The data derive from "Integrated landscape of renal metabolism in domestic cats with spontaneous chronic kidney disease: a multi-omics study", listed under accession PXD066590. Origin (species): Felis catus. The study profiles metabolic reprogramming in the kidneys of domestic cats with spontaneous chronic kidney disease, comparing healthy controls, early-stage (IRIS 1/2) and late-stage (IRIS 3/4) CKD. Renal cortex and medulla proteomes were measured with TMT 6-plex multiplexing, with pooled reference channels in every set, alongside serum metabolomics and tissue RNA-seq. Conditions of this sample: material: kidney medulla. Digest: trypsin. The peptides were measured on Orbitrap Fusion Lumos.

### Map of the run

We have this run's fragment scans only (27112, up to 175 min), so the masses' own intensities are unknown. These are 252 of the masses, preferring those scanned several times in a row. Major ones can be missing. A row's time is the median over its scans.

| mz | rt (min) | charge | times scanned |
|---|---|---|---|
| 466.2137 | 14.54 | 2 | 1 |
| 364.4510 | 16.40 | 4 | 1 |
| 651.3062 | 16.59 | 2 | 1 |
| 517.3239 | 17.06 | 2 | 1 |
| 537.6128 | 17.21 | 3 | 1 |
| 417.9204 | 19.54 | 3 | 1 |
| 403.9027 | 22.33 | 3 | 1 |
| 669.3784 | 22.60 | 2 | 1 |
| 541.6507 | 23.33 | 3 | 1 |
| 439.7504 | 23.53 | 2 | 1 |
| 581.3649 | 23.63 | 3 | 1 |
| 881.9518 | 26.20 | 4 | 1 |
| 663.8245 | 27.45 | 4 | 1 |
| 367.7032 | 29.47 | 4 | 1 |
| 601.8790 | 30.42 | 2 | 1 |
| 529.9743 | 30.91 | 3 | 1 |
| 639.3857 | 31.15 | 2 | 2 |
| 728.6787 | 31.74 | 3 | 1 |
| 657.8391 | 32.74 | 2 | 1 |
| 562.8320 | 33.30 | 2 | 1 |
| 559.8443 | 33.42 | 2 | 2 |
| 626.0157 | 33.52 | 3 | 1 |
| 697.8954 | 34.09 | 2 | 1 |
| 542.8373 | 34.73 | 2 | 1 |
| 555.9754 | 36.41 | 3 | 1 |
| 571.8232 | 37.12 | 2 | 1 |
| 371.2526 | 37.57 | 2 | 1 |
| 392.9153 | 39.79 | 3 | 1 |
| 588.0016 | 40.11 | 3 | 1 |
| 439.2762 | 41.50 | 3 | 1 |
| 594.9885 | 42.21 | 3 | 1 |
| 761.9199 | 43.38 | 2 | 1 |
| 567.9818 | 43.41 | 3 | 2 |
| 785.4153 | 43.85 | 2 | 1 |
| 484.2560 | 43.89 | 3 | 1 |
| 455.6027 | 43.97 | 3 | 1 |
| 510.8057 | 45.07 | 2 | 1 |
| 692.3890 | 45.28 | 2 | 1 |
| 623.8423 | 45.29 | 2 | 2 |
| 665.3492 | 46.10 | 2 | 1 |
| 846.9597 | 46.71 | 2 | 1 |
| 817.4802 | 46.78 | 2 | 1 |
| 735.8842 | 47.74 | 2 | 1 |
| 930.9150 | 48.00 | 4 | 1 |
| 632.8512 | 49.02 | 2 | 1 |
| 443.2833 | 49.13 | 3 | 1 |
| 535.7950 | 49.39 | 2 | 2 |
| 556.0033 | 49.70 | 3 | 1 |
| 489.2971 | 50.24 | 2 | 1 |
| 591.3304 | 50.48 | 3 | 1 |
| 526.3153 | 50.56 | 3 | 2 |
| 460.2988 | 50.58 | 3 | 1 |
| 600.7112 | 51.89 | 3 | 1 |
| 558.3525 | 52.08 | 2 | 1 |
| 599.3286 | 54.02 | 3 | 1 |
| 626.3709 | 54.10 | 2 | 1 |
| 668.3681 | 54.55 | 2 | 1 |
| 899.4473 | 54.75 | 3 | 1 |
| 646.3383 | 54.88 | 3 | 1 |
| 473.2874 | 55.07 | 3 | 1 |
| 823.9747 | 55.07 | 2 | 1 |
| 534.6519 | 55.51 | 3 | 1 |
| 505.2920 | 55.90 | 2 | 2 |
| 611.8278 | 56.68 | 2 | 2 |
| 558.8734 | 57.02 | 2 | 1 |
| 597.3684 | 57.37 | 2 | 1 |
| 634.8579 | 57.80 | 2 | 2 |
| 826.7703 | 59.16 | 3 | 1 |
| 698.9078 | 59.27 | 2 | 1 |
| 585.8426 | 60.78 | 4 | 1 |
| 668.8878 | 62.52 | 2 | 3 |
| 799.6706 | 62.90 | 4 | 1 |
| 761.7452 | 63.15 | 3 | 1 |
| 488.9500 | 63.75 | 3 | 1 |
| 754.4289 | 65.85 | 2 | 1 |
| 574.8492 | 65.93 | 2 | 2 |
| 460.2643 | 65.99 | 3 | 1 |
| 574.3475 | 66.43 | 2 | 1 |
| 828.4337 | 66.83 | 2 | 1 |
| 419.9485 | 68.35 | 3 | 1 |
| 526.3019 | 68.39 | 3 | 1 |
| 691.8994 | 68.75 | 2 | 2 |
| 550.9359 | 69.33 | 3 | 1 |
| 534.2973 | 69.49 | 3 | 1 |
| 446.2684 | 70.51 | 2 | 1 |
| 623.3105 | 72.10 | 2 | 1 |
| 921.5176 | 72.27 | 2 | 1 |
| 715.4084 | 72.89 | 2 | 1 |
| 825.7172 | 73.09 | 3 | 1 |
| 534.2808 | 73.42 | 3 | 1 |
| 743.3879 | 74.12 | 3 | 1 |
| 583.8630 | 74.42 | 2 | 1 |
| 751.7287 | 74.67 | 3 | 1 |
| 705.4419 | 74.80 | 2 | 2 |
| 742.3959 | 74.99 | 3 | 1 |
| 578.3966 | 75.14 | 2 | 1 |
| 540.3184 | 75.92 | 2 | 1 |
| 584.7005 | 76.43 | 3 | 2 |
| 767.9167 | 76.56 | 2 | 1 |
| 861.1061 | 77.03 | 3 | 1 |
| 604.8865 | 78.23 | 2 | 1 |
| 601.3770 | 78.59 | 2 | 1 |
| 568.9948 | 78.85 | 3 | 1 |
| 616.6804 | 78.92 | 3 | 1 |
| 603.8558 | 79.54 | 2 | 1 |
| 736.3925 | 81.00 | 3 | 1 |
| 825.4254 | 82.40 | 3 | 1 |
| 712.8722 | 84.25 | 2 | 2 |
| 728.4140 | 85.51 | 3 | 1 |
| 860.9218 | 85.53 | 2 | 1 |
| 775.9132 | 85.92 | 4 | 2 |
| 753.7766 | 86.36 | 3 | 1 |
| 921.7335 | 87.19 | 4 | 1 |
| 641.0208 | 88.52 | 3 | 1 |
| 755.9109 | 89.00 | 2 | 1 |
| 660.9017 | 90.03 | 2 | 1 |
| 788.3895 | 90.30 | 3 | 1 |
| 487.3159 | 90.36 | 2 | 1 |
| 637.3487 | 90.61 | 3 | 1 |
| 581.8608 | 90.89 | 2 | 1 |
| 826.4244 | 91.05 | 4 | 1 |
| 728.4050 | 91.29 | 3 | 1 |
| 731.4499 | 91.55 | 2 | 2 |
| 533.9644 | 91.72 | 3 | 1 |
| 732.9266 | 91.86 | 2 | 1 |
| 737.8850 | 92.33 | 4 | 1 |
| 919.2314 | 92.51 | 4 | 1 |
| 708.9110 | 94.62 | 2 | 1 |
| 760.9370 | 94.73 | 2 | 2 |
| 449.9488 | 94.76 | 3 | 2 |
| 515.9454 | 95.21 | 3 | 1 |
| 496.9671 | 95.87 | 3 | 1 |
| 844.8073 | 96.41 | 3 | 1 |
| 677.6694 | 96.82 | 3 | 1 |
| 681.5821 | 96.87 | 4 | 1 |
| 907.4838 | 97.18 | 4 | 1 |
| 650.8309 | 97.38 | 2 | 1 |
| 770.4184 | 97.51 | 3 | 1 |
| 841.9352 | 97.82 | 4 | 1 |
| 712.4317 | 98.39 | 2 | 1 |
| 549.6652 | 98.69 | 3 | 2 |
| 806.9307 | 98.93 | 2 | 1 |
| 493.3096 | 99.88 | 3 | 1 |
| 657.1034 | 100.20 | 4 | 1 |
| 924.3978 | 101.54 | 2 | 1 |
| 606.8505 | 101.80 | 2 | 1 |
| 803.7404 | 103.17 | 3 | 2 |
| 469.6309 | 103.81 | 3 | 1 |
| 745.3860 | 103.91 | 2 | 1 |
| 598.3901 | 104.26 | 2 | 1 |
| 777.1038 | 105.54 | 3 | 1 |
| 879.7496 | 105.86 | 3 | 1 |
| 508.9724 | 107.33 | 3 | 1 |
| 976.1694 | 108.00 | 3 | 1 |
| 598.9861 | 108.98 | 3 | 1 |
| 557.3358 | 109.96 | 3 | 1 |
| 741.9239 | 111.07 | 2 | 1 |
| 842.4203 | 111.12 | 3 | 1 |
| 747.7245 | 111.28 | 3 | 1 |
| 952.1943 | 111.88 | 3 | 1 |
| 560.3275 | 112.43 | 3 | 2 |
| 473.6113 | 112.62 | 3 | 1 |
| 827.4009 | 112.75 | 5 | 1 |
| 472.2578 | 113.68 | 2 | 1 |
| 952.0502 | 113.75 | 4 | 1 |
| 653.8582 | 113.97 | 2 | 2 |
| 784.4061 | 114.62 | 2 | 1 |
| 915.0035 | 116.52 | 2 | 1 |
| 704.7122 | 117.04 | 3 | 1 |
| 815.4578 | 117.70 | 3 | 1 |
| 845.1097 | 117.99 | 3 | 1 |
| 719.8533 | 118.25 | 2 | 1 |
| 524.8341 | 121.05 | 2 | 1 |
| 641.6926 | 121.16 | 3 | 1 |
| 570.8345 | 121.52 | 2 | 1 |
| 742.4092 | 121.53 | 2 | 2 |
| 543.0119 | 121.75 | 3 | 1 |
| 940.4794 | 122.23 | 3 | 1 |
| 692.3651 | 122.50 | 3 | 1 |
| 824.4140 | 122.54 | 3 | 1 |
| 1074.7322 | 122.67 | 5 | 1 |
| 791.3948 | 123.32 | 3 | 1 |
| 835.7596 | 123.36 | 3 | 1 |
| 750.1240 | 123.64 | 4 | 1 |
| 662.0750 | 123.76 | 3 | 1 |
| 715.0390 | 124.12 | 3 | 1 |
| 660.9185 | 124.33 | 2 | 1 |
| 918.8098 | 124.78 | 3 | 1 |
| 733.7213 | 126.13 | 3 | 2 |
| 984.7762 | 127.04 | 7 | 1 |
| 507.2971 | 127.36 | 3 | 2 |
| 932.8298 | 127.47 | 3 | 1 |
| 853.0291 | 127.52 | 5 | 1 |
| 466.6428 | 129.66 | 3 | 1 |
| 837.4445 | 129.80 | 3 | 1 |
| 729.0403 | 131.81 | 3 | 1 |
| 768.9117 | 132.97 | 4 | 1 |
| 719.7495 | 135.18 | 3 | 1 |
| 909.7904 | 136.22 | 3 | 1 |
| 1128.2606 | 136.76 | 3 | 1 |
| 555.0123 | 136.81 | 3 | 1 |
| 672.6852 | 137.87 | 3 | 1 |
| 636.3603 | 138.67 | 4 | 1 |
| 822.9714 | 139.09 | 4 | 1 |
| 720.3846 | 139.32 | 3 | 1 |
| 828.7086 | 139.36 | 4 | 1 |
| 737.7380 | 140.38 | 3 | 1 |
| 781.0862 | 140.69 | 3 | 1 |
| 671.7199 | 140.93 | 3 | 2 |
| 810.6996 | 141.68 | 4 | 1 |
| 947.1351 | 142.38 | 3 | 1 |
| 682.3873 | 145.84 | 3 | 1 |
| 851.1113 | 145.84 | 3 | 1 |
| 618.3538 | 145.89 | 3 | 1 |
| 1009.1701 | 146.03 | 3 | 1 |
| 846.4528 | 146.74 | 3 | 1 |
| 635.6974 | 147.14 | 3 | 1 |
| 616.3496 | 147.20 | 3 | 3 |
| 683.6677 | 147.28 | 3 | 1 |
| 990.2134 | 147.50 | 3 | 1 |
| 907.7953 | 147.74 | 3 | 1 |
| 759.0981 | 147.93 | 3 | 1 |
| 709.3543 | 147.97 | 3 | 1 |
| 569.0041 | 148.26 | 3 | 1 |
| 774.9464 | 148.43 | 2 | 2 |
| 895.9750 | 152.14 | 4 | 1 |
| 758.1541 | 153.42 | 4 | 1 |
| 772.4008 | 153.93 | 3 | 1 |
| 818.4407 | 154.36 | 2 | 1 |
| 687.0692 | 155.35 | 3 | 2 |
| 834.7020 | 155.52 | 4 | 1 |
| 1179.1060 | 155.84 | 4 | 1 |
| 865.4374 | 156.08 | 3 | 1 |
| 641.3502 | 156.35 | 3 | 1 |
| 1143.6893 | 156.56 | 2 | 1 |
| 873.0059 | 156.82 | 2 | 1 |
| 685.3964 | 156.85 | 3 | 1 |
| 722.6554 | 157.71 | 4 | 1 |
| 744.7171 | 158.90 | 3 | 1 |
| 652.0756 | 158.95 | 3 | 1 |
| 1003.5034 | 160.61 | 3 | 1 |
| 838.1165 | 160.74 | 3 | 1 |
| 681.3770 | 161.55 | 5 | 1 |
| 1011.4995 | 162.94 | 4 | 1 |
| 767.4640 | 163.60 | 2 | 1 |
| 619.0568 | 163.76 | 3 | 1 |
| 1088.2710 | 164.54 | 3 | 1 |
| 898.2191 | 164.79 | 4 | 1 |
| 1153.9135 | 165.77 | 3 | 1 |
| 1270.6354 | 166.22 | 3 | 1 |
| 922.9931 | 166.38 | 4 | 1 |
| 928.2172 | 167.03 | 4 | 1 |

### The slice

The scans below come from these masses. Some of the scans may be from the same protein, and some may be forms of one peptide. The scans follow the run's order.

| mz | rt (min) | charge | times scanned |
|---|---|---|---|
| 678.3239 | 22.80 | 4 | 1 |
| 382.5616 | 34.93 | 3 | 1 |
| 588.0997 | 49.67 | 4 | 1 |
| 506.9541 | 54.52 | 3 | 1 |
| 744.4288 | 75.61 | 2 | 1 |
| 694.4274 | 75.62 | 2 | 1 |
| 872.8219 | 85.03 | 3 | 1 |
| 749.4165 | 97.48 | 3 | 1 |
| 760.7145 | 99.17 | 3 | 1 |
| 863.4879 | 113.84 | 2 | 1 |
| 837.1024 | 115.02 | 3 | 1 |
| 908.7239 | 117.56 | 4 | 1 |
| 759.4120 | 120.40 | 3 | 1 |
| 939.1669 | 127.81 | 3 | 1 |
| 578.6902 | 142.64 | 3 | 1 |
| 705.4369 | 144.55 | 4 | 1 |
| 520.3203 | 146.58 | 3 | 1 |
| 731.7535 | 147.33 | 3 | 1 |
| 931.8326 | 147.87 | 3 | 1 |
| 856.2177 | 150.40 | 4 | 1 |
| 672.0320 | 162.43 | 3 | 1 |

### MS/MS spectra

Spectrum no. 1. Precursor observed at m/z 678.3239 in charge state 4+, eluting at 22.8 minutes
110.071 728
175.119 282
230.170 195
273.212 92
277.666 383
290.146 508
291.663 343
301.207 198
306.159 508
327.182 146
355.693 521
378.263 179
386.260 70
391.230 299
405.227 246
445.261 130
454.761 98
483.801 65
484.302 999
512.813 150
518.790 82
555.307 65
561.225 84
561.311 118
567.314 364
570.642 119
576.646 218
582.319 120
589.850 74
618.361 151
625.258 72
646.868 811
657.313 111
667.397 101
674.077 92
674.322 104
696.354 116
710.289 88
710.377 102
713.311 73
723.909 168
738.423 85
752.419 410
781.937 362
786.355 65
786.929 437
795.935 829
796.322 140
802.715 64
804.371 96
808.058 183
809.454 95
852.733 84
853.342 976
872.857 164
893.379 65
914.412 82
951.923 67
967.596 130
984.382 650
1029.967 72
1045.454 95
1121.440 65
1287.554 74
Possible peptides:
* (+229.16)-QSHAGVVQYSHNQMQEHVDMR 99%
From: VWFA domain-containing protein (COL6A1, A0ABI8AFY4)
What each peak is: 110.071 imm. H | 175.119 y1 | 230.170 tag ion | 291.663 b3++ | 306.159 y2 | 327.182 b4++ | 355.693 b5++ | 405.227 b6++ | 445.261 b2 | 454.761 b7++ | 518.790 b8++ | 582.319 b3 | 657.313 y5 | 710.377 b5 | 786.355 y6 | 893.379 y14-NH3++ | 914.412 y7 | 1045.454 y8 | 1287.554 y10

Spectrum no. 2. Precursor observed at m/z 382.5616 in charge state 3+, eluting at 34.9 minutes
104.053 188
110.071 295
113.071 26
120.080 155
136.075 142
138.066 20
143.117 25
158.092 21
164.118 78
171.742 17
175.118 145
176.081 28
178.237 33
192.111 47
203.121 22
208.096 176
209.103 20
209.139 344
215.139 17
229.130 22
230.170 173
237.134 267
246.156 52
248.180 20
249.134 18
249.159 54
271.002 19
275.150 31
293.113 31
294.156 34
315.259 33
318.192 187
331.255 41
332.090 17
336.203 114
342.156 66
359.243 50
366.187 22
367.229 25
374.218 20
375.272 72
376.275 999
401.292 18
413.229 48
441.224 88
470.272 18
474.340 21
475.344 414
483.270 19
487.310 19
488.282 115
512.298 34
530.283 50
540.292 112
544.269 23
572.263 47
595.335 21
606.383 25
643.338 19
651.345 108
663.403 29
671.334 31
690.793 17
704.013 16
Possible peptides:
* HVVFGMVK(+229.16) 99%
From: Peptidyl-prolyl cis-trans isomerase A (PPIA, Q8HXS3)
What each peak is: 104.053 imm. M | 110.071 imm. H | 120.080 imm. F | 209.139 a2 | 230.170 tag ion | 237.134 b2 | 318.192 b3-H2O | 336.203 b3 | 376.275 y1 | 475.344 y2 | 483.270 b4 | 512.298 a5 | 540.292 b5 | 606.383 y3 | 643.338 a6 | 663.403 y4 | 671.334 b6

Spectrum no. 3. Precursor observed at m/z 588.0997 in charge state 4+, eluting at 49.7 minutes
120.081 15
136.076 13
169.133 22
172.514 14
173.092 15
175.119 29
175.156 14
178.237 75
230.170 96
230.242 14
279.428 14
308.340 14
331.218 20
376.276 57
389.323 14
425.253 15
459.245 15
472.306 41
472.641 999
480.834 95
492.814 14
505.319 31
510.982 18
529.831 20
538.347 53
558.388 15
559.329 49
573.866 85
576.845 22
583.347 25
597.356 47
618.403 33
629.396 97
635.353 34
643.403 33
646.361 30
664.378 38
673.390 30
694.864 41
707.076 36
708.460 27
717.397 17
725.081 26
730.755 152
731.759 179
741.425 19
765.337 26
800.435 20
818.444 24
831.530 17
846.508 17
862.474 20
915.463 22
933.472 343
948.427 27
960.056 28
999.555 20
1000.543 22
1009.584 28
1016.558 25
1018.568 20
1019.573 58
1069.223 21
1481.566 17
Possible peptides:
* (+229.16)-TVESATDIRADINK(+229.16)K(+229.16) isolated at M+1 99%
From: Lysosome-associated membrane glycoprotein 1 (LAMP1, A0ABI8A9Y9)
What each peak is: 173.092 internal AT | 230.170 tag ion | 331.218 b1 | 376.276 y1 | 472.306 internal NK(+229.16) | 472.641 y8+++ | 480.834 y4++ | 510.982 y9+++ | 529.831 y5-NH3++ | 538.347 y5++ | 559.329 b3 | 573.866 y6++ | 583.347 prec-H2O++++ | 597.356 y12+++ | 643.403 y7-NH3++ | 646.361 b4 | 673.390 y14+++ | 694.864 b11++ | 708.460 y8++ | 717.397 b5 | 800.435 b6-H2O | 818.444 b6 | 915.463 b7-H2O | 933.472 b7 | 960.056 y13++ | 1009.584 y14++

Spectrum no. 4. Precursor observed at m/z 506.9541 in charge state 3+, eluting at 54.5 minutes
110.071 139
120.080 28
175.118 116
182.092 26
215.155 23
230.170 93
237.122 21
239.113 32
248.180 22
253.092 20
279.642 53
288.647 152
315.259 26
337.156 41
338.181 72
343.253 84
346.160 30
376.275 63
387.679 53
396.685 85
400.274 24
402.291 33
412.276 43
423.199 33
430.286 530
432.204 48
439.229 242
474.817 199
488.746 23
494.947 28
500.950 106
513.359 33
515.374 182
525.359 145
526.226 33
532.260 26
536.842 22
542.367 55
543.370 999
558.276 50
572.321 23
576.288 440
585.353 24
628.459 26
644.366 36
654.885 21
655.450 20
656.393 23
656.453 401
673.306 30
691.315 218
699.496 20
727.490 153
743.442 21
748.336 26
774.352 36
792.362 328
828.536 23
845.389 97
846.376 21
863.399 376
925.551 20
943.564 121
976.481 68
Possible peptides:
* (+229.16)-LSIIATDHTYR 99%
From: VWFA domain-containing protein (COL6A1, A0ABI8AFY4)
What each peak is: 110.071 imm. H | 175.118 y1 | 230.170 tag ion | 239.113 internal HT | 253.092 internal DH | 279.642 y4-H2O++ | 288.647 y4++ | 315.259 a1 | 337.156 y5-H2O++ | 338.181 y2 | 343.253 b1 | 346.160 y5++ | 387.679 y6-H2O++ | 396.685 y6++ | 402.291 a2 | 412.276 b2-H2O | 423.199 y7-H2O++ | 430.286 b2 | 432.204 y7++ | 439.229 y3 | 488.746 y8++ | 500.950 prec-H2O+++ | 515.374 a3 | 525.359 b3-H2O | 543.370 b3 | 558.276 y4-H2O | 576.288 y4 | 628.459 a4 | 656.453 b4 | 673.306 y5-H2O | 691.315 y5 | 699.496 a5 | 727.490 b5 | 774.352 y6-H2O | 792.362 y6 | 828.536 b6 | 845.389 y7-H2O | 846.376 y7-NH3 | 863.399 y7 | 925.551 b7-H2O | 943.564 b7 | 976.481 y8

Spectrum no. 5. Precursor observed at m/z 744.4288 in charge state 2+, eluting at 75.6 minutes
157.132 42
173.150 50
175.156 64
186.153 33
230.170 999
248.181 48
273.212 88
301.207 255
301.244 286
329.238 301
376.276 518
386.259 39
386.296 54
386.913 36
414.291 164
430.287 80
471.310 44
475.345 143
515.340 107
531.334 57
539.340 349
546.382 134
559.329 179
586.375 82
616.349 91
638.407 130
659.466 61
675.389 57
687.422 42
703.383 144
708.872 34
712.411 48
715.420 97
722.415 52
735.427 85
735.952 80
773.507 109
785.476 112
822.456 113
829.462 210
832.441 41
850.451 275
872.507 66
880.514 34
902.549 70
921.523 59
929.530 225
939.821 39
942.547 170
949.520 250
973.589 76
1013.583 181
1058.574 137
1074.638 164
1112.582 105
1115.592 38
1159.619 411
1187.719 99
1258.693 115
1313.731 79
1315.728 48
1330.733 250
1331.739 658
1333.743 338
Possible peptides:
* (+229.16)-VTEGSFVYK(+229.16) 99%
From: Rab GDP dissociation inhibitor (GDI2, A0ABI7Y7N5)
What each peak is: 230.170 tag ion | 301.244 a1 | 329.238 b1 | 376.276 y1 | 430.287 b2 | 531.334 a3 | 539.340 y2 | 559.329 b3 | 616.349 b4 | 638.407 y3 | 675.389 a5 | 703.383 b5 | 735.427 prec-H2O++ | 785.476 y4 | 822.456 a6 | 832.441 b6-H2O | 850.451 b6 | 872.507 y5 | 921.523 a7 | 929.530 y6 | 949.520 b7 | 1058.574 y7 | 1112.582 b8 | 1159.619 y8

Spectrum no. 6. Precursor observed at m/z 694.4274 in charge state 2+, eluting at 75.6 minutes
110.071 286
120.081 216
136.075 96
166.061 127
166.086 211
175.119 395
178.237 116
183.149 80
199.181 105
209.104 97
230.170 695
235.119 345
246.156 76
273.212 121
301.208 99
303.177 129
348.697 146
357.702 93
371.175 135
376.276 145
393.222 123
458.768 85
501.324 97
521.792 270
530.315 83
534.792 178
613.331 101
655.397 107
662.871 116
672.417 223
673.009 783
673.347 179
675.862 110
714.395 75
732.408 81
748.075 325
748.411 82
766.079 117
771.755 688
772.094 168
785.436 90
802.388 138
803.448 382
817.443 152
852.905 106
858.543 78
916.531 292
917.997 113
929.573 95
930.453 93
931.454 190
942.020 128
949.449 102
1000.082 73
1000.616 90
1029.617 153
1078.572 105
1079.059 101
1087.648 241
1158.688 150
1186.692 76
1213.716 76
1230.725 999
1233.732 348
Possible peptides:
* (+229.16)-ASAATTAILIAR 99%
From: Serpin domain-containing protein (NADK, A0ABI7ZJV3)
What each peak is: 175.119 y1 | 230.170 tag ion | 246.156 y2 | 273.212 a1 | 301.208 b1 | 530.315 b4 | 714.395 b6-H2O | 732.408 b6 | 785.436 b7-H2O | 803.448 b7 | 858.543 y8 | 916.531 b8 | 929.573 y9 | 1000.616 y10 | 1029.617 b9 | 1087.648 y11

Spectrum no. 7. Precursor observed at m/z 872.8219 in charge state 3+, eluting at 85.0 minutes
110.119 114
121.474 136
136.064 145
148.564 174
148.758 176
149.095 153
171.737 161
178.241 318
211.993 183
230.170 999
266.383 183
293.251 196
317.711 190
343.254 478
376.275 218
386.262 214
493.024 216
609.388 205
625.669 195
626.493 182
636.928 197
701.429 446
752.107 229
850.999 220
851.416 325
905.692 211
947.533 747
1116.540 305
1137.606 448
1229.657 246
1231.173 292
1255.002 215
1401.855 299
Possible peptides:
* (+229.16)-LPSMEEAEVPK(+229.16)PQTSASK(+229.16) 90%
From: Ladinin 1 (LAD1, A0ABI7W7V4)
What each peak is: 230.170 tag ion | 343.254 b1 | 376.275 y1 | 701.429 y9++ | 850.999 y12++ | 947.533 y7 | 1116.540 b8 | 1137.606 y17++ | 1401.855 y9

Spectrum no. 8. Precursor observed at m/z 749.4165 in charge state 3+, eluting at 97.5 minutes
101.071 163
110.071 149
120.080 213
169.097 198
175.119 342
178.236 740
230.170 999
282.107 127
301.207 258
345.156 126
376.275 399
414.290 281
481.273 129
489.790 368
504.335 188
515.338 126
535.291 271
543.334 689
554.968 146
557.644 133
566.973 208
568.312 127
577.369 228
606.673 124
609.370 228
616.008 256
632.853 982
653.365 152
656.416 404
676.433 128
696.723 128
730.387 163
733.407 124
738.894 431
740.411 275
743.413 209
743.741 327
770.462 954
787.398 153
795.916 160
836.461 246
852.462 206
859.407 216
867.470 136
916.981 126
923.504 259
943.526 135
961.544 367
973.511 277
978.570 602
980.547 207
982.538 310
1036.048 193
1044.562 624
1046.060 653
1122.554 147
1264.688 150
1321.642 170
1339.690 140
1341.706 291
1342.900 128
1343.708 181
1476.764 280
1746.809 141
Possible peptides:
* (+229.16)-AIEINPDSAQPYK(+229.16)WR 99%
From: STI1 domain-containing protein (ST13, A0ABI8ABR4)
What each peak is: 101.071 imm. Q | 175.119 y1 | 230.170 tag ion | 301.207 b1 | 414.290 b2 | 481.273 y5-NH3++ | 489.790 y5++ | 515.338 a3 | 543.334 b3 | 632.853 y8++ | 656.416 b4 | 730.387 y10-NH3++ | 738.894 y10++ | 743.413 prec-H2O+++ | 743.741 prec-NH3+++ | 770.462 b5 | 787.398 y11-NH3++ | 795.916 y11++ | 852.462 y12++ | 916.981 y13++ | 943.526 b13++ | 961.544 y5-NH3 | 973.511 y14++ | 978.570 y5 | 982.538 b7 | 1264.688 y8 | 1476.764 y10

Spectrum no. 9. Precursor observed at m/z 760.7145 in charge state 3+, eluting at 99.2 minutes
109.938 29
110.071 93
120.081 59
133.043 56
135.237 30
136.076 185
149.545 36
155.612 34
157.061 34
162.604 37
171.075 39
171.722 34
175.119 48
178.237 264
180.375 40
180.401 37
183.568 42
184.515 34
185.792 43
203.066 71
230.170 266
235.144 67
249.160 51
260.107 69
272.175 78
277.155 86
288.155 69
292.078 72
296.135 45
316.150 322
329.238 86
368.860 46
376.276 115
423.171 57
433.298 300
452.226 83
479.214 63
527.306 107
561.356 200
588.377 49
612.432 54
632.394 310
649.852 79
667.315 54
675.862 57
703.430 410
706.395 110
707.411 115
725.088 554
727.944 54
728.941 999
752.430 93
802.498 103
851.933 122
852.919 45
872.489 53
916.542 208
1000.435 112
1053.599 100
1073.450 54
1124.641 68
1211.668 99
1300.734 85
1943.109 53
Possible peptides:
* SDIYVC(+57.02)MISSAHNVAAQGK(+229.16) 99%
From: Rab GDP dissociation inhibitor (GDI2, A0ABI7Y7N5)
What each peak is: 110.071 imm. H | 133.043 imm. C(cam) | 136.076 imm. Y | 203.066 b2 | 230.170 tag ion | 249.160 internal IY-CO | 260.107 internal VC(+57.02) | 277.155 internal IY | 288.155 a3 | 292.078 internal C(+57.02)M | 296.135 internal SAH | 316.150 b3 | 376.276 y1 | 423.171 internal YVC(+57.02) | 433.298 y2 | 479.214 b4 | 527.306 y8++ | 561.356 y3 | 632.394 y4 | 649.852 y11++ | 703.430 y5 | 706.395 y12++ | 802.498 y6 | 851.933 y14++ | 916.542 y7 | 1053.599 y8 | 1124.641 y9 | 1211.668 y10

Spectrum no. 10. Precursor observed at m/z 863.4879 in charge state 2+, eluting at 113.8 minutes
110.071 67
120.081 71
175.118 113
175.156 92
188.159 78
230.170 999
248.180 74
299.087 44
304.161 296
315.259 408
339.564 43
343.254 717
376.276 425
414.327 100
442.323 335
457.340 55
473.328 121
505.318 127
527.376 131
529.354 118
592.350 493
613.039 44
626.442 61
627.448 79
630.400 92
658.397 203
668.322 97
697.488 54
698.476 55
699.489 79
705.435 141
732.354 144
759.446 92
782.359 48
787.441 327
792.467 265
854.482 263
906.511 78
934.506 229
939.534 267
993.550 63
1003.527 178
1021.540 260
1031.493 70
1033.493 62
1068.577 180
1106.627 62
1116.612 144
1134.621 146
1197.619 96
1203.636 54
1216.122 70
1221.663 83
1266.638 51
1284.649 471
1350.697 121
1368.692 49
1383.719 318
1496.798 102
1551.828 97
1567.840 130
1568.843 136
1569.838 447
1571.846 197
Possible peptides:
* (+229.16)-LVSEEFSISEK(+229.16) 99%
From: Ladinin 1 (LAD1, A0ABI7W7V4)
What each peak is: 120.081 imm. F | 230.170 tag ion | 315.259 a1 | 343.254 b1 | 376.276 y1 | 414.327 a2 | 442.323 b2 | 505.318 y2 | 529.354 b3 | 592.350 y3 | 630.400 a4 | 658.397 b4 | 705.435 y4 | 759.446 a5 | 787.441 b5 | 792.467 y5 | 854.482 prec-H2O++ | 906.511 a6 | 934.506 b6 | 939.534 y6 | 993.550 a7 | 1003.527 b7-H2O | 1021.540 b7 | 1068.577 y7 | 1106.627 a8 | 1116.612 b8-H2O | 1134.621 b8 | 1197.619 y8 | 1203.636 b9-H2O | 1221.663 b9 | 1266.638 y9-H2O | 1284.649 y9 | 1350.697 b10 | 1383.719 y10

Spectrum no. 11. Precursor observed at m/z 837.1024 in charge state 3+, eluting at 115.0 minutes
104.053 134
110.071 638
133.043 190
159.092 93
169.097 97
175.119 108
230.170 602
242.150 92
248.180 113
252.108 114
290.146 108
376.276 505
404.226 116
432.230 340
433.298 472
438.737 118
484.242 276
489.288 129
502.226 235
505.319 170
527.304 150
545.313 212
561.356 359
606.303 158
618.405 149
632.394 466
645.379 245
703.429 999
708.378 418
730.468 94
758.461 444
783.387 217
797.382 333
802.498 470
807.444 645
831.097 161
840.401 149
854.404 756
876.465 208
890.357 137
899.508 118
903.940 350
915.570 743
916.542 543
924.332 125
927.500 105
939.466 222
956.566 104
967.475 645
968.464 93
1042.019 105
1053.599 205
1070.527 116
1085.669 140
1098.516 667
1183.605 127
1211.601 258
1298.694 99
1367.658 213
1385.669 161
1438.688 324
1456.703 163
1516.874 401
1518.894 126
Relative to scan 9, this peptide measures about 229.16 Da heavier. Recurring here: that scan's y2, y3, y4, y5, y6, y7, y8 and y8++. Moved by the same mass: scan 9's b2 to 432.230, b3 to 545.313, b4 to 708.378.
Possible peptides:
* (+229.16)-SDIYVC(+57.02)MISSAHNVAAQGK(+229.16) 99%
From: Rab GDP dissociation inhibitor (GDI2, A0ABI7Y7N5)
What each peak is: 104.053 imm. M | 110.071 imm. H | 133.043 imm. C(cam) | 230.170 tag ion | 242.150 internal VAA | 252.108 internal HN | 376.276 y1 | 432.230 b2 | 433.298 y2 | 527.304 y8++ | 545.313 b3 | 561.356 y3 | 632.394 y4 | 703.429 y5 | 708.378 b4 | 797.382 b12++ | 802.498 y6 | 807.444 b5 | 831.097 prec-H2O+++ | 854.404 b13++ | 899.508 y7-NH3 | 903.940 b14++ | 916.542 y7 | 939.466 b15++ | 967.475 b6 | 1053.599 y8 | 1070.527 a7 | 1098.516 b7 | 1183.605 a8 | 1211.601 b8 | 1298.694 y11 | 1367.658 b10-H2O | 1385.669 b10 | 1438.688 b11-H2O | 1456.703 b11

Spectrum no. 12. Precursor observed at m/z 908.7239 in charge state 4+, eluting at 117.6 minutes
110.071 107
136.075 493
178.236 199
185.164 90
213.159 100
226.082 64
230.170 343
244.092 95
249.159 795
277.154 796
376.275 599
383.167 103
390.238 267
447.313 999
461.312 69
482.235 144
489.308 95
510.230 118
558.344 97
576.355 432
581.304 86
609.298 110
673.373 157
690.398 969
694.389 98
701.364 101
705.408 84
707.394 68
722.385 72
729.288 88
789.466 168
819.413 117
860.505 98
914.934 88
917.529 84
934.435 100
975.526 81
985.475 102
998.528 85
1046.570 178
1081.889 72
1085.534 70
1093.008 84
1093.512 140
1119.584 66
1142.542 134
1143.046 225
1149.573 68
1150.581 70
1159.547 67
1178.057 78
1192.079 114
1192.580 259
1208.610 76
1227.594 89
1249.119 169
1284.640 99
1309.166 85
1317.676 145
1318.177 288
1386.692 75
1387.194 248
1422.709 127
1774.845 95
Possible peptides:
* YLIVVTDGHPLEGYK(+229.16)EPC(+57.02)GGLEDAVNEAK(+229.16) 90%
From: VWFA domain-containing protein (COL6A1, A0ABI8AFY4)
What each peak is: 110.071 imm. H | 136.075 imm. Y | 185.164 internal IV-CO | 213.159 internal IV | 226.082 internal NE-H2O | 230.170 tag ion | 244.092 internal NE | 249.159 a2 | 277.154 b2 | 376.275 y1 | 390.238 b3 | 447.313 y2 | 461.312 a4 | 489.308 b4 | 558.344 y3-H2O | 576.355 y3 | 673.373 y4-NH3 | 690.398 y4 | 707.394 internal EGYK(+229.16) | 789.466 y5 | 860.505 y6 | 917.529 internal PLEGYK(+229.16) | 975.526 y7 | 998.528 b9 | 1119.584 y16++ | 1309.166 y20-NH3++ | 1317.676 y20++ | 1318.177 y20++ M+1 | 1386.692 b23++

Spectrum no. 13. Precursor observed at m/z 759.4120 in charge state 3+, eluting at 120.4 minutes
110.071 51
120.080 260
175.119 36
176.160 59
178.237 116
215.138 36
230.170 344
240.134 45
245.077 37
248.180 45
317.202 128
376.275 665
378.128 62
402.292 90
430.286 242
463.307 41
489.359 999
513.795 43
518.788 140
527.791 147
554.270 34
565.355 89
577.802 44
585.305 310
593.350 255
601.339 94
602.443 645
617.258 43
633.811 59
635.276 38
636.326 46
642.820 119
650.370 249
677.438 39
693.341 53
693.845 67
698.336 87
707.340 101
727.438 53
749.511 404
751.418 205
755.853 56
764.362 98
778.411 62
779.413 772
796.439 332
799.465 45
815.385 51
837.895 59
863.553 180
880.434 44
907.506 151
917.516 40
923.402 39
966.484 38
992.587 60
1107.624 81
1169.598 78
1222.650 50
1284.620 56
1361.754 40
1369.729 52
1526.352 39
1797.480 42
Possible peptides:
* SIYGEK(+229.16)FDDENFILK(+229.16) 99%
From: Peptidyl-prolyl cis-trans isomerase A (PPIA, Q8HXS3)
What each peak is: 120.080 imm. F | 230.170 tag ion | 245.077 internal DE | 376.275 y1 | 378.128 internal FDD | 489.359 y2 | 518.788 b7-H2O++ | 527.791 b7++ | 585.305 b8++ | 602.443 y3 | 633.811 b9-H2O++ | 642.820 b9++ | 698.336 b10-H2O++ | 707.340 b10++ | 749.511 y4 | 755.853 b11-NH3++ | 764.362 b11++ | 837.895 b12++ | 863.553 y5 | 907.506 b6 | 1107.624 y7 | 1169.598 b8 | 1222.650 y8 | 1284.620 b9 | 1369.729 y9

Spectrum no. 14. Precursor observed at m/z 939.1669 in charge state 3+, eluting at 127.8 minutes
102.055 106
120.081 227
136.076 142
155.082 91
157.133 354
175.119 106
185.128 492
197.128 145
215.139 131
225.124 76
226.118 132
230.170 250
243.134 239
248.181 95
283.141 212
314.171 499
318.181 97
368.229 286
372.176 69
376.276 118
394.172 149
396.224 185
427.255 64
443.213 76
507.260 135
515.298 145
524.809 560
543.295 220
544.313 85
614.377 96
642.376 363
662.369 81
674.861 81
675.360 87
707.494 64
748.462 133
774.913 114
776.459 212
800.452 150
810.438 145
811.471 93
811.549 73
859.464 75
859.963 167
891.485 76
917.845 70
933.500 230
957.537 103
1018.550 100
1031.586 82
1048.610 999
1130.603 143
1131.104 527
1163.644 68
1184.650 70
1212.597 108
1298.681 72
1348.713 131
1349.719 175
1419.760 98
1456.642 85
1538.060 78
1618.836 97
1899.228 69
Possible peptides:
* ALELEPGAGLFVAQAGGADPSK(+229.16)FQGR 90%
From: Thrombospondin-like N-terminal domain-containing protein (COL18A1, A0ABI7ZPG2)
What each peak is: 102.055 imm. E | 120.081 imm. F | 155.082 internal PG | 157.133 a2 | 175.119 y1 | 185.128 b2 | 215.139 internal LE-CO | 225.124 internal LE-H2O | 226.118 internal PGA | 230.170 tag ion | 243.134 internal LE | 283.141 internal PGAG | 314.171 b3 | 318.181 internal GLF | 372.176 internal ELE | 396.224 internal PGAGL | 427.255 b4 | 524.809 y7++ | 543.295 internal PGAGLF | 674.861 y11++ | 675.360 y11++ M+1 | 859.464 y15++ | 933.500 prec-NH3+++ | 1031.586 y7-NH3 | 1048.610 y7 | 1130.603 y21++ | 1163.644 y8 | 1348.713 y11 | 1349.719 y11 M+1 | 1419.760 y12 | 1618.836 y14

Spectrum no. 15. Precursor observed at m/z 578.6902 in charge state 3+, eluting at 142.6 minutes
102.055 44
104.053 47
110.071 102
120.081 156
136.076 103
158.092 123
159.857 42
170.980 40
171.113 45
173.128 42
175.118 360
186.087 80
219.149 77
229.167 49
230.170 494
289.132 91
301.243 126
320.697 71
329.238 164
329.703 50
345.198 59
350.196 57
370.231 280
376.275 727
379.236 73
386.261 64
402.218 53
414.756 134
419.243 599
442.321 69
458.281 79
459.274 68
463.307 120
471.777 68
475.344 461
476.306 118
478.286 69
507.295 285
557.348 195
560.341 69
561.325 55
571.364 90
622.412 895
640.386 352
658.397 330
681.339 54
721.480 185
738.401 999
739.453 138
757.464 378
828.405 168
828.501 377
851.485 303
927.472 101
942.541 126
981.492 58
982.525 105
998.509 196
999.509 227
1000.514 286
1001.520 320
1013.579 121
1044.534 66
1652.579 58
Possible peptides:
* (+229.16)-DIVTVANAVFVK(+229.16) 99%
From: Serpin domain-containing protein (NADK, A0ABI7ZJV3)
What each peak is: 120.081 imm. F | 230.170 tag ion | 345.198 b1 | 376.275 y1 | 458.281 b2 | 475.344 y2 | 557.348 b3 | 622.412 y3 | 640.386 b4-H2O | 658.397 b4 | 721.480 y4 | 739.453 b5-H2O | 757.464 b5 | 828.501 b6 | 942.541 b7 | 1013.579 b8
Looks chimeric with: (+229.16)-VFFDLMR (2+), giving 175.118 y1 | 419.243 y3 | 476.306 b2 | 681.339 y5 | 738.401 b4 | 828.405 y6 | 851.485 b5 | 982.525 b6

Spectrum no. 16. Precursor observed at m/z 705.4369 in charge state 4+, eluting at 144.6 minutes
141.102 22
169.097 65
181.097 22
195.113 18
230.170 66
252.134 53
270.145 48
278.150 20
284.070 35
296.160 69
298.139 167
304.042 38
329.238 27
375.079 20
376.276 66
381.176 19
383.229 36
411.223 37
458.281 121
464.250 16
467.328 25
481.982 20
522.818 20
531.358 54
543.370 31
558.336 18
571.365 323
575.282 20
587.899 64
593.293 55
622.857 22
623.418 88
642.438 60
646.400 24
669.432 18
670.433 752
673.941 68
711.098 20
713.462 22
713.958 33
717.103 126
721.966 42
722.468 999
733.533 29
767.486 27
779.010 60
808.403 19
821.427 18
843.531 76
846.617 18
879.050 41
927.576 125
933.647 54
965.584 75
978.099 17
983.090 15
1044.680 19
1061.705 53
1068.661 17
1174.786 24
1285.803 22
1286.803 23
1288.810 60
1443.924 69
Possible peptides:
* (+229.16)-VELVPPTPAEIPTAIQSLK(+229.16)K(+229.16) 99%
From: ATP synthase F(0) complex subunit g, mitochondrial (ATP5MG, A0ABI7Y1K6)
What each peak is: 141.102 internal PA-CO | 169.097 internal PA | 195.113 internal PP | 230.170 tag ion | 252.134 internal TPA-H2O | 270.145 internal TPA | 278.150 internal PPT-H2O | 296.160 internal PPT | 298.139 internal PAE | 329.238 b1 | 376.276 y1 | 383.229 internal IPTA | 411.223 internal PAEI | 458.281 b2 | 464.250 internal PPTPA | 467.328 y4++ | 481.982 y9+++ | 531.358 y5++ | 543.370 a3 | 571.365 b3 | 587.899 y6++ | 593.293 internal PPTPAE | 623.418 y7++ | 642.438 a4 | 670.433 b4 | 673.941 y8++ | 713.462 y9-H2O++ | 713.958 y9-NH3++ | 717.103 y16+++ | 722.468 y9++ | 733.533 y2 | 767.486 b5 | 779.010 y10++ | 843.531 y11++ | 846.617 y3 | 879.050 y12++ | 927.576 y13++ | 933.647 y4 | 965.584 b7 | 978.099 y14++ | 1044.680 y5-NH3 | 1061.705 y5 | 1174.786 y6 | 1443.924 y9

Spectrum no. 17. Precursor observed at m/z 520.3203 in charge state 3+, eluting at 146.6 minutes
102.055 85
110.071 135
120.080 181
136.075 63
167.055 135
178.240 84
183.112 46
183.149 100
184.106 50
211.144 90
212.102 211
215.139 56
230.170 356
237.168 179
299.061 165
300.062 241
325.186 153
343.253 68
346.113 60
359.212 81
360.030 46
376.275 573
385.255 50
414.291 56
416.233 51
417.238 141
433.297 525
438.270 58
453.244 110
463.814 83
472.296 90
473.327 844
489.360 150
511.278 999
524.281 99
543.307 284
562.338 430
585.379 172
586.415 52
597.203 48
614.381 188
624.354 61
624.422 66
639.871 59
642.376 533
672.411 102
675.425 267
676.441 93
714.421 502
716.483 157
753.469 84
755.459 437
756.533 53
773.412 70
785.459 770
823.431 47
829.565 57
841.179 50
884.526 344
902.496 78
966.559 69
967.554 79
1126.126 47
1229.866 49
Possible peptides:
* (+229.16)-ELLEAVLEGK(+229.16) 99%
From: Cingulin (CGN, A0ABI8AER9)
What each peak is: 102.055 imm. E | 230.170 tag ion | 359.212 b1 | 376.275 y1 | 433.297 y2 | 472.296 b2 | 562.338 y3 | 585.379 b3 | 675.425 y4 | 714.421 b4 | 785.459 b5 | 884.526 b6

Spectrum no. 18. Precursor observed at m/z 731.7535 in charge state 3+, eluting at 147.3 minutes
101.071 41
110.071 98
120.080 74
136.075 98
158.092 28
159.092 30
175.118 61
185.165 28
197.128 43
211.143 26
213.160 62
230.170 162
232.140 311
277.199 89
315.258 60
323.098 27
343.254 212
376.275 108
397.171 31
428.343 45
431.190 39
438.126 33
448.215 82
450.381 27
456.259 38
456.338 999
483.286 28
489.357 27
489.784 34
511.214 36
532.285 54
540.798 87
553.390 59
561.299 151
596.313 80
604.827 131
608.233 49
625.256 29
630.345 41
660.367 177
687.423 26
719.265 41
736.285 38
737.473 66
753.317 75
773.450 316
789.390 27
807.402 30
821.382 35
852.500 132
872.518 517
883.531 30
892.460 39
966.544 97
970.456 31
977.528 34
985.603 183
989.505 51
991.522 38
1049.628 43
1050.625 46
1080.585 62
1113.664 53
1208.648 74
Possible peptides:
* (+229.16)-LLPPSDNNQIVLVITDGR 99%
From: VWFA domain-containing protein (COL6A1, A0ABI8AFY4)
What each peak is: 101.071 imm. Q | 158.092 y1-NH3 | 175.118 y1 | 185.165 internal IV-CO | 211.143 internal LP | 213.160 internal IV | 230.170 tag ion | 232.140 y2 | 315.258 a1 | 343.254 b1 | 397.171 internal PPSD | 428.343 a2 | 431.190 y4-NH3 | 448.215 y4 | 456.338 b2 | 511.214 internal PPSDN | 553.390 b3 | 561.299 y5 | 625.256 internal PPSDNN | 660.367 y6 | 737.473 b5 | 773.450 y7 | 852.500 b6 | 872.518 y8 | 966.544 b7 | 985.603 y9 | 1080.585 b8 | 1113.664 y10 | 1208.648 b9

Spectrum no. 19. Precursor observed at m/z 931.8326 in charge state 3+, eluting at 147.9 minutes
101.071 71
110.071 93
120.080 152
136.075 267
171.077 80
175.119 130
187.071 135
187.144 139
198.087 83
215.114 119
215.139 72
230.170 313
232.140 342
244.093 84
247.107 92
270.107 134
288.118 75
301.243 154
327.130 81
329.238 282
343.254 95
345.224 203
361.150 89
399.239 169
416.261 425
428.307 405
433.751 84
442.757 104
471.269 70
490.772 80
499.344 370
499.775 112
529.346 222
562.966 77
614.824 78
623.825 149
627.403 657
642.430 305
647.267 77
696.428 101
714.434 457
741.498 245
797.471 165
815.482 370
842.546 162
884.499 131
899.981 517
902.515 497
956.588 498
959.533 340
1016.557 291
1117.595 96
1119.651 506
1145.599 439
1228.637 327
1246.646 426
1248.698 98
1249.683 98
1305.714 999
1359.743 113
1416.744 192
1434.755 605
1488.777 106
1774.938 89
Possible peptides:
* (+229.16)-VVAQSTSGGETIEGEYNTVLLAIGR 99%
From: Thioredoxin reductase 1, cytoplasmic (TXNRD1, A0ABI7XWG7)
What each peak is: 101.071 imm. Q | 136.075 imm. Y | 175.119 y1 | 187.071 internal GE | 187.144 internal TI-CO | 215.114 y2-NH3 | 215.139 internal TI | 230.170 tag ion | 232.140 y2 | 244.093 internal GGE | 270.107 internal GET-H2O | 288.118 internal GET | 301.243 a1 | 329.238 b1 | 345.224 y3 | 399.239 y4-NH3 | 416.261 y4 | 428.307 b2 | 499.344 b3 | 529.346 y5 | 627.403 b4 | 642.430 y6 | 696.428 b5-H2O | 714.434 b5 | 741.498 y7 | 797.471 b6-H2O | 815.482 b6 | 842.546 y8 | 884.499 b7-H2O | 902.515 b7 | 956.588 y9 | 959.533 b8 | 1016.557 b9 | 1119.651 y10 | 1145.599 b10 | 1228.637 b11-H2O | 1246.646 b11 | 1248.698 y11 | 1305.714 y12 | 1359.743 b12 | 1416.744 y13-H2O | 1434.755 y13 | 1488.777 b13

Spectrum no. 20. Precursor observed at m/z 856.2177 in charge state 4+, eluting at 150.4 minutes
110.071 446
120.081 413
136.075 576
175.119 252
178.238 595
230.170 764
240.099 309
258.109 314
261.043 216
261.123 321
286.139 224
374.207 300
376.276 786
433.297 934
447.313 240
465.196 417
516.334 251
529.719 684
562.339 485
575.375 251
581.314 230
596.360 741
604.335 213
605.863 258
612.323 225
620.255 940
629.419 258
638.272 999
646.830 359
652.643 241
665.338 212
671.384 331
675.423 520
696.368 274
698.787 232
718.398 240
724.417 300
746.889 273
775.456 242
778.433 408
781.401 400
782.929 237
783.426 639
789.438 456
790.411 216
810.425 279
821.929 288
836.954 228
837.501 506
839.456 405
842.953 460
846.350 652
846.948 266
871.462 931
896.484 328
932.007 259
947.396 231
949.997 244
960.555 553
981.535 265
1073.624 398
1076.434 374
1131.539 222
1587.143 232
Possible peptides:
* TGK(+229.16)IPVTDEEQTNVPYIYAIGDILEGK(+229.16) 90%
From: Thioredoxin reductase 1, cytoplasmic (TXNRD1, A0ABI7XWG7)
What each peak is: 136.075 imm. Y | 230.170 tag ion | 286.139 internal IGD | 374.207 internal PYI | 376.276 y1 | 433.297 y2 | 516.334 b3 | 562.339 y3 | 629.419 b4 | 675.423 y4 | 821.929 b13++ | 871.462 b14++ | 960.555 y7

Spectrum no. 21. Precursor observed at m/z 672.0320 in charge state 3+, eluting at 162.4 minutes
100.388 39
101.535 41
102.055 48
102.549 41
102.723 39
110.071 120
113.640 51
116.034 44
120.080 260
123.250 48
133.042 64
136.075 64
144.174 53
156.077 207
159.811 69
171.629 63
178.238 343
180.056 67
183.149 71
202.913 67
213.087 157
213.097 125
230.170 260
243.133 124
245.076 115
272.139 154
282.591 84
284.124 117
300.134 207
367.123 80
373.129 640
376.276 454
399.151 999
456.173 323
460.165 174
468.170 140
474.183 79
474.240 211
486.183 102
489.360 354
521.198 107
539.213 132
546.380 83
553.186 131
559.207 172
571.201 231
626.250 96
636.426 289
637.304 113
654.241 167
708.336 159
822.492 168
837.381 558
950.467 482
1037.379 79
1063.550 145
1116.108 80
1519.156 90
Possible peptides:
* (+229.16)-EN(+0.98)YAELLEDAFLK(+229.16) 98%
From: VWFA domain-containing protein (COL6A1, A0ABI8AFY4)
What each peak is: 102.055 imm. E | 120.080 imm. F | 136.075 imm. Y | 230.170 tag ion | 376.276 y1 | 474.240 b2 | 489.360 y2 | 636.426 y3 | 637.304 b3 | 708.336 b4 | 822.492 y5 | 837.381 b5 | 950.467 b6 | 1063.550 b7

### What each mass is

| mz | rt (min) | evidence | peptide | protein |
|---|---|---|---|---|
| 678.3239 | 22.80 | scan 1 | (+229.16)-QSHAGVVQYSHNQMQEHVDMR | COL6A1 |
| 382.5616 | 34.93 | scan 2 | HVVFGMVK(+229.16) | PPIA |
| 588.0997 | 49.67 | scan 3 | (+229.16)-TVESATDIRADINK(+229.16)K(+229.16) isolated at M+1 | LAMP1 |
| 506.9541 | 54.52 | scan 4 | (+229.16)-LSIIATDHTYR | COL6A1 |
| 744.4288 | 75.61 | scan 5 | (+229.16)-VTEGSFVYK(+229.16) | GDI2 |
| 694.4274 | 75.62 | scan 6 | (+229.16)-ASAATTAILIAR | NADK |
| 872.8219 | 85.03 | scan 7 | (+229.16)-LPSMEEAEVPK(+229.16)PQTSASK(+229.16) | LAD1 |
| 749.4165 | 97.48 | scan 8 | (+229.16)-AIEINPDSAQPYK(+229.16)WR | ST13 |
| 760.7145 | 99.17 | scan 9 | SDIYVC(+57.02)MISSAHNVAAQGK(+229.16) | GDI2 |
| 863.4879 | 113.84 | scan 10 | (+229.16)-LVSEEFSISEK(+229.16) | LAD1 |
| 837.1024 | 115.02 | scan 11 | (+229.16)-SDIYVC(+57.02)MISSAHNVAAQGK(+229.16) | GDI2 |
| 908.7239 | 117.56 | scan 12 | YLIVVTDGHPLEGYK(+229.16)EPC(+57.02)GGLEDAVNEAK(+229.16) | COL6A1 |
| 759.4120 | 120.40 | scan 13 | SIYGEK(+229.16)FDDENFILK(+229.16) | PPIA |
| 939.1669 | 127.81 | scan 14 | ALELEPGAGLFVAQAGGADPSK(+229.16)FQGR | COL18A1 |
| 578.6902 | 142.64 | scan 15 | (+229.16)-DIVTVANAVFVK(+229.16) | NADK |
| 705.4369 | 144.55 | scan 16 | (+229.16)-VELVPPTPAEIPTAIQSLK(+229.16)K(+229.16) | ATP5MG |
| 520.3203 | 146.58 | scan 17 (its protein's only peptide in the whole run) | (+229.16)-ELLEAVLEGK(+229.16) | CGN (rests on one peptide) |
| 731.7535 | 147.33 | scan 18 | (+229.16)-LLPPSDNNQIVLVITDGR | COL6A1 |
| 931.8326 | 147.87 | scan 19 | (+229.16)-VVAQSTSGGETIEGEYNTVLLAIGR | TXNRD1 |
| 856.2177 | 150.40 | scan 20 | TGK(+229.16)IPVTDEEQTNVPYIYAIGDILEGK(+229.16) | TXNRD1 |
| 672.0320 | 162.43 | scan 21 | (+229.16)-EN(+0.98)YAELLEDAFLK(+229.16) | COL6A1 |

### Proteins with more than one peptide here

- Scans 1, 4, 12, 18 and 21: 5 peptides of VWFA domain-containing protein (COL6A1, A0ABI8AFY4). These scans cover residues 152-180, 200-210, 657-677, 714-731 and 790-802 of its 1027 residues.
- Scans 2 and 13: 2 peptides of Peptidyl-prolyl cis-trans isomerase A (PPIA, Q8HXS3). These scans cover residues 77-91 and 126-133 of its 164 residues.
- Scans 5, 9 and 11: 2 peptides of Rab GDP dissociation inhibitor (GDI2, A0ABI7Y7N5). These scans cover residues 104-112 and 330-348 of its 445 residues.
- Scans 6 and 15: 2 peptides of Serpin domain-containing protein (NADK, A0ABI7ZJV3). These scans cover residues 221-232 and 468-479 of its 512 residues.
- Scans 7 and 10: 2 peptides of Ladinin 1 (LAD1, A0ABI7W7V4). These scans cover residues 60-77 and 190-200 of its 636 residues.
- Scans 19 and 20: 2 peptides of Thioredoxin reductase 1, cytoplasmic (TXNRD1, A0ABI7XWG7). These scans cover residues 434-458 and 478-504 of its 662 residues.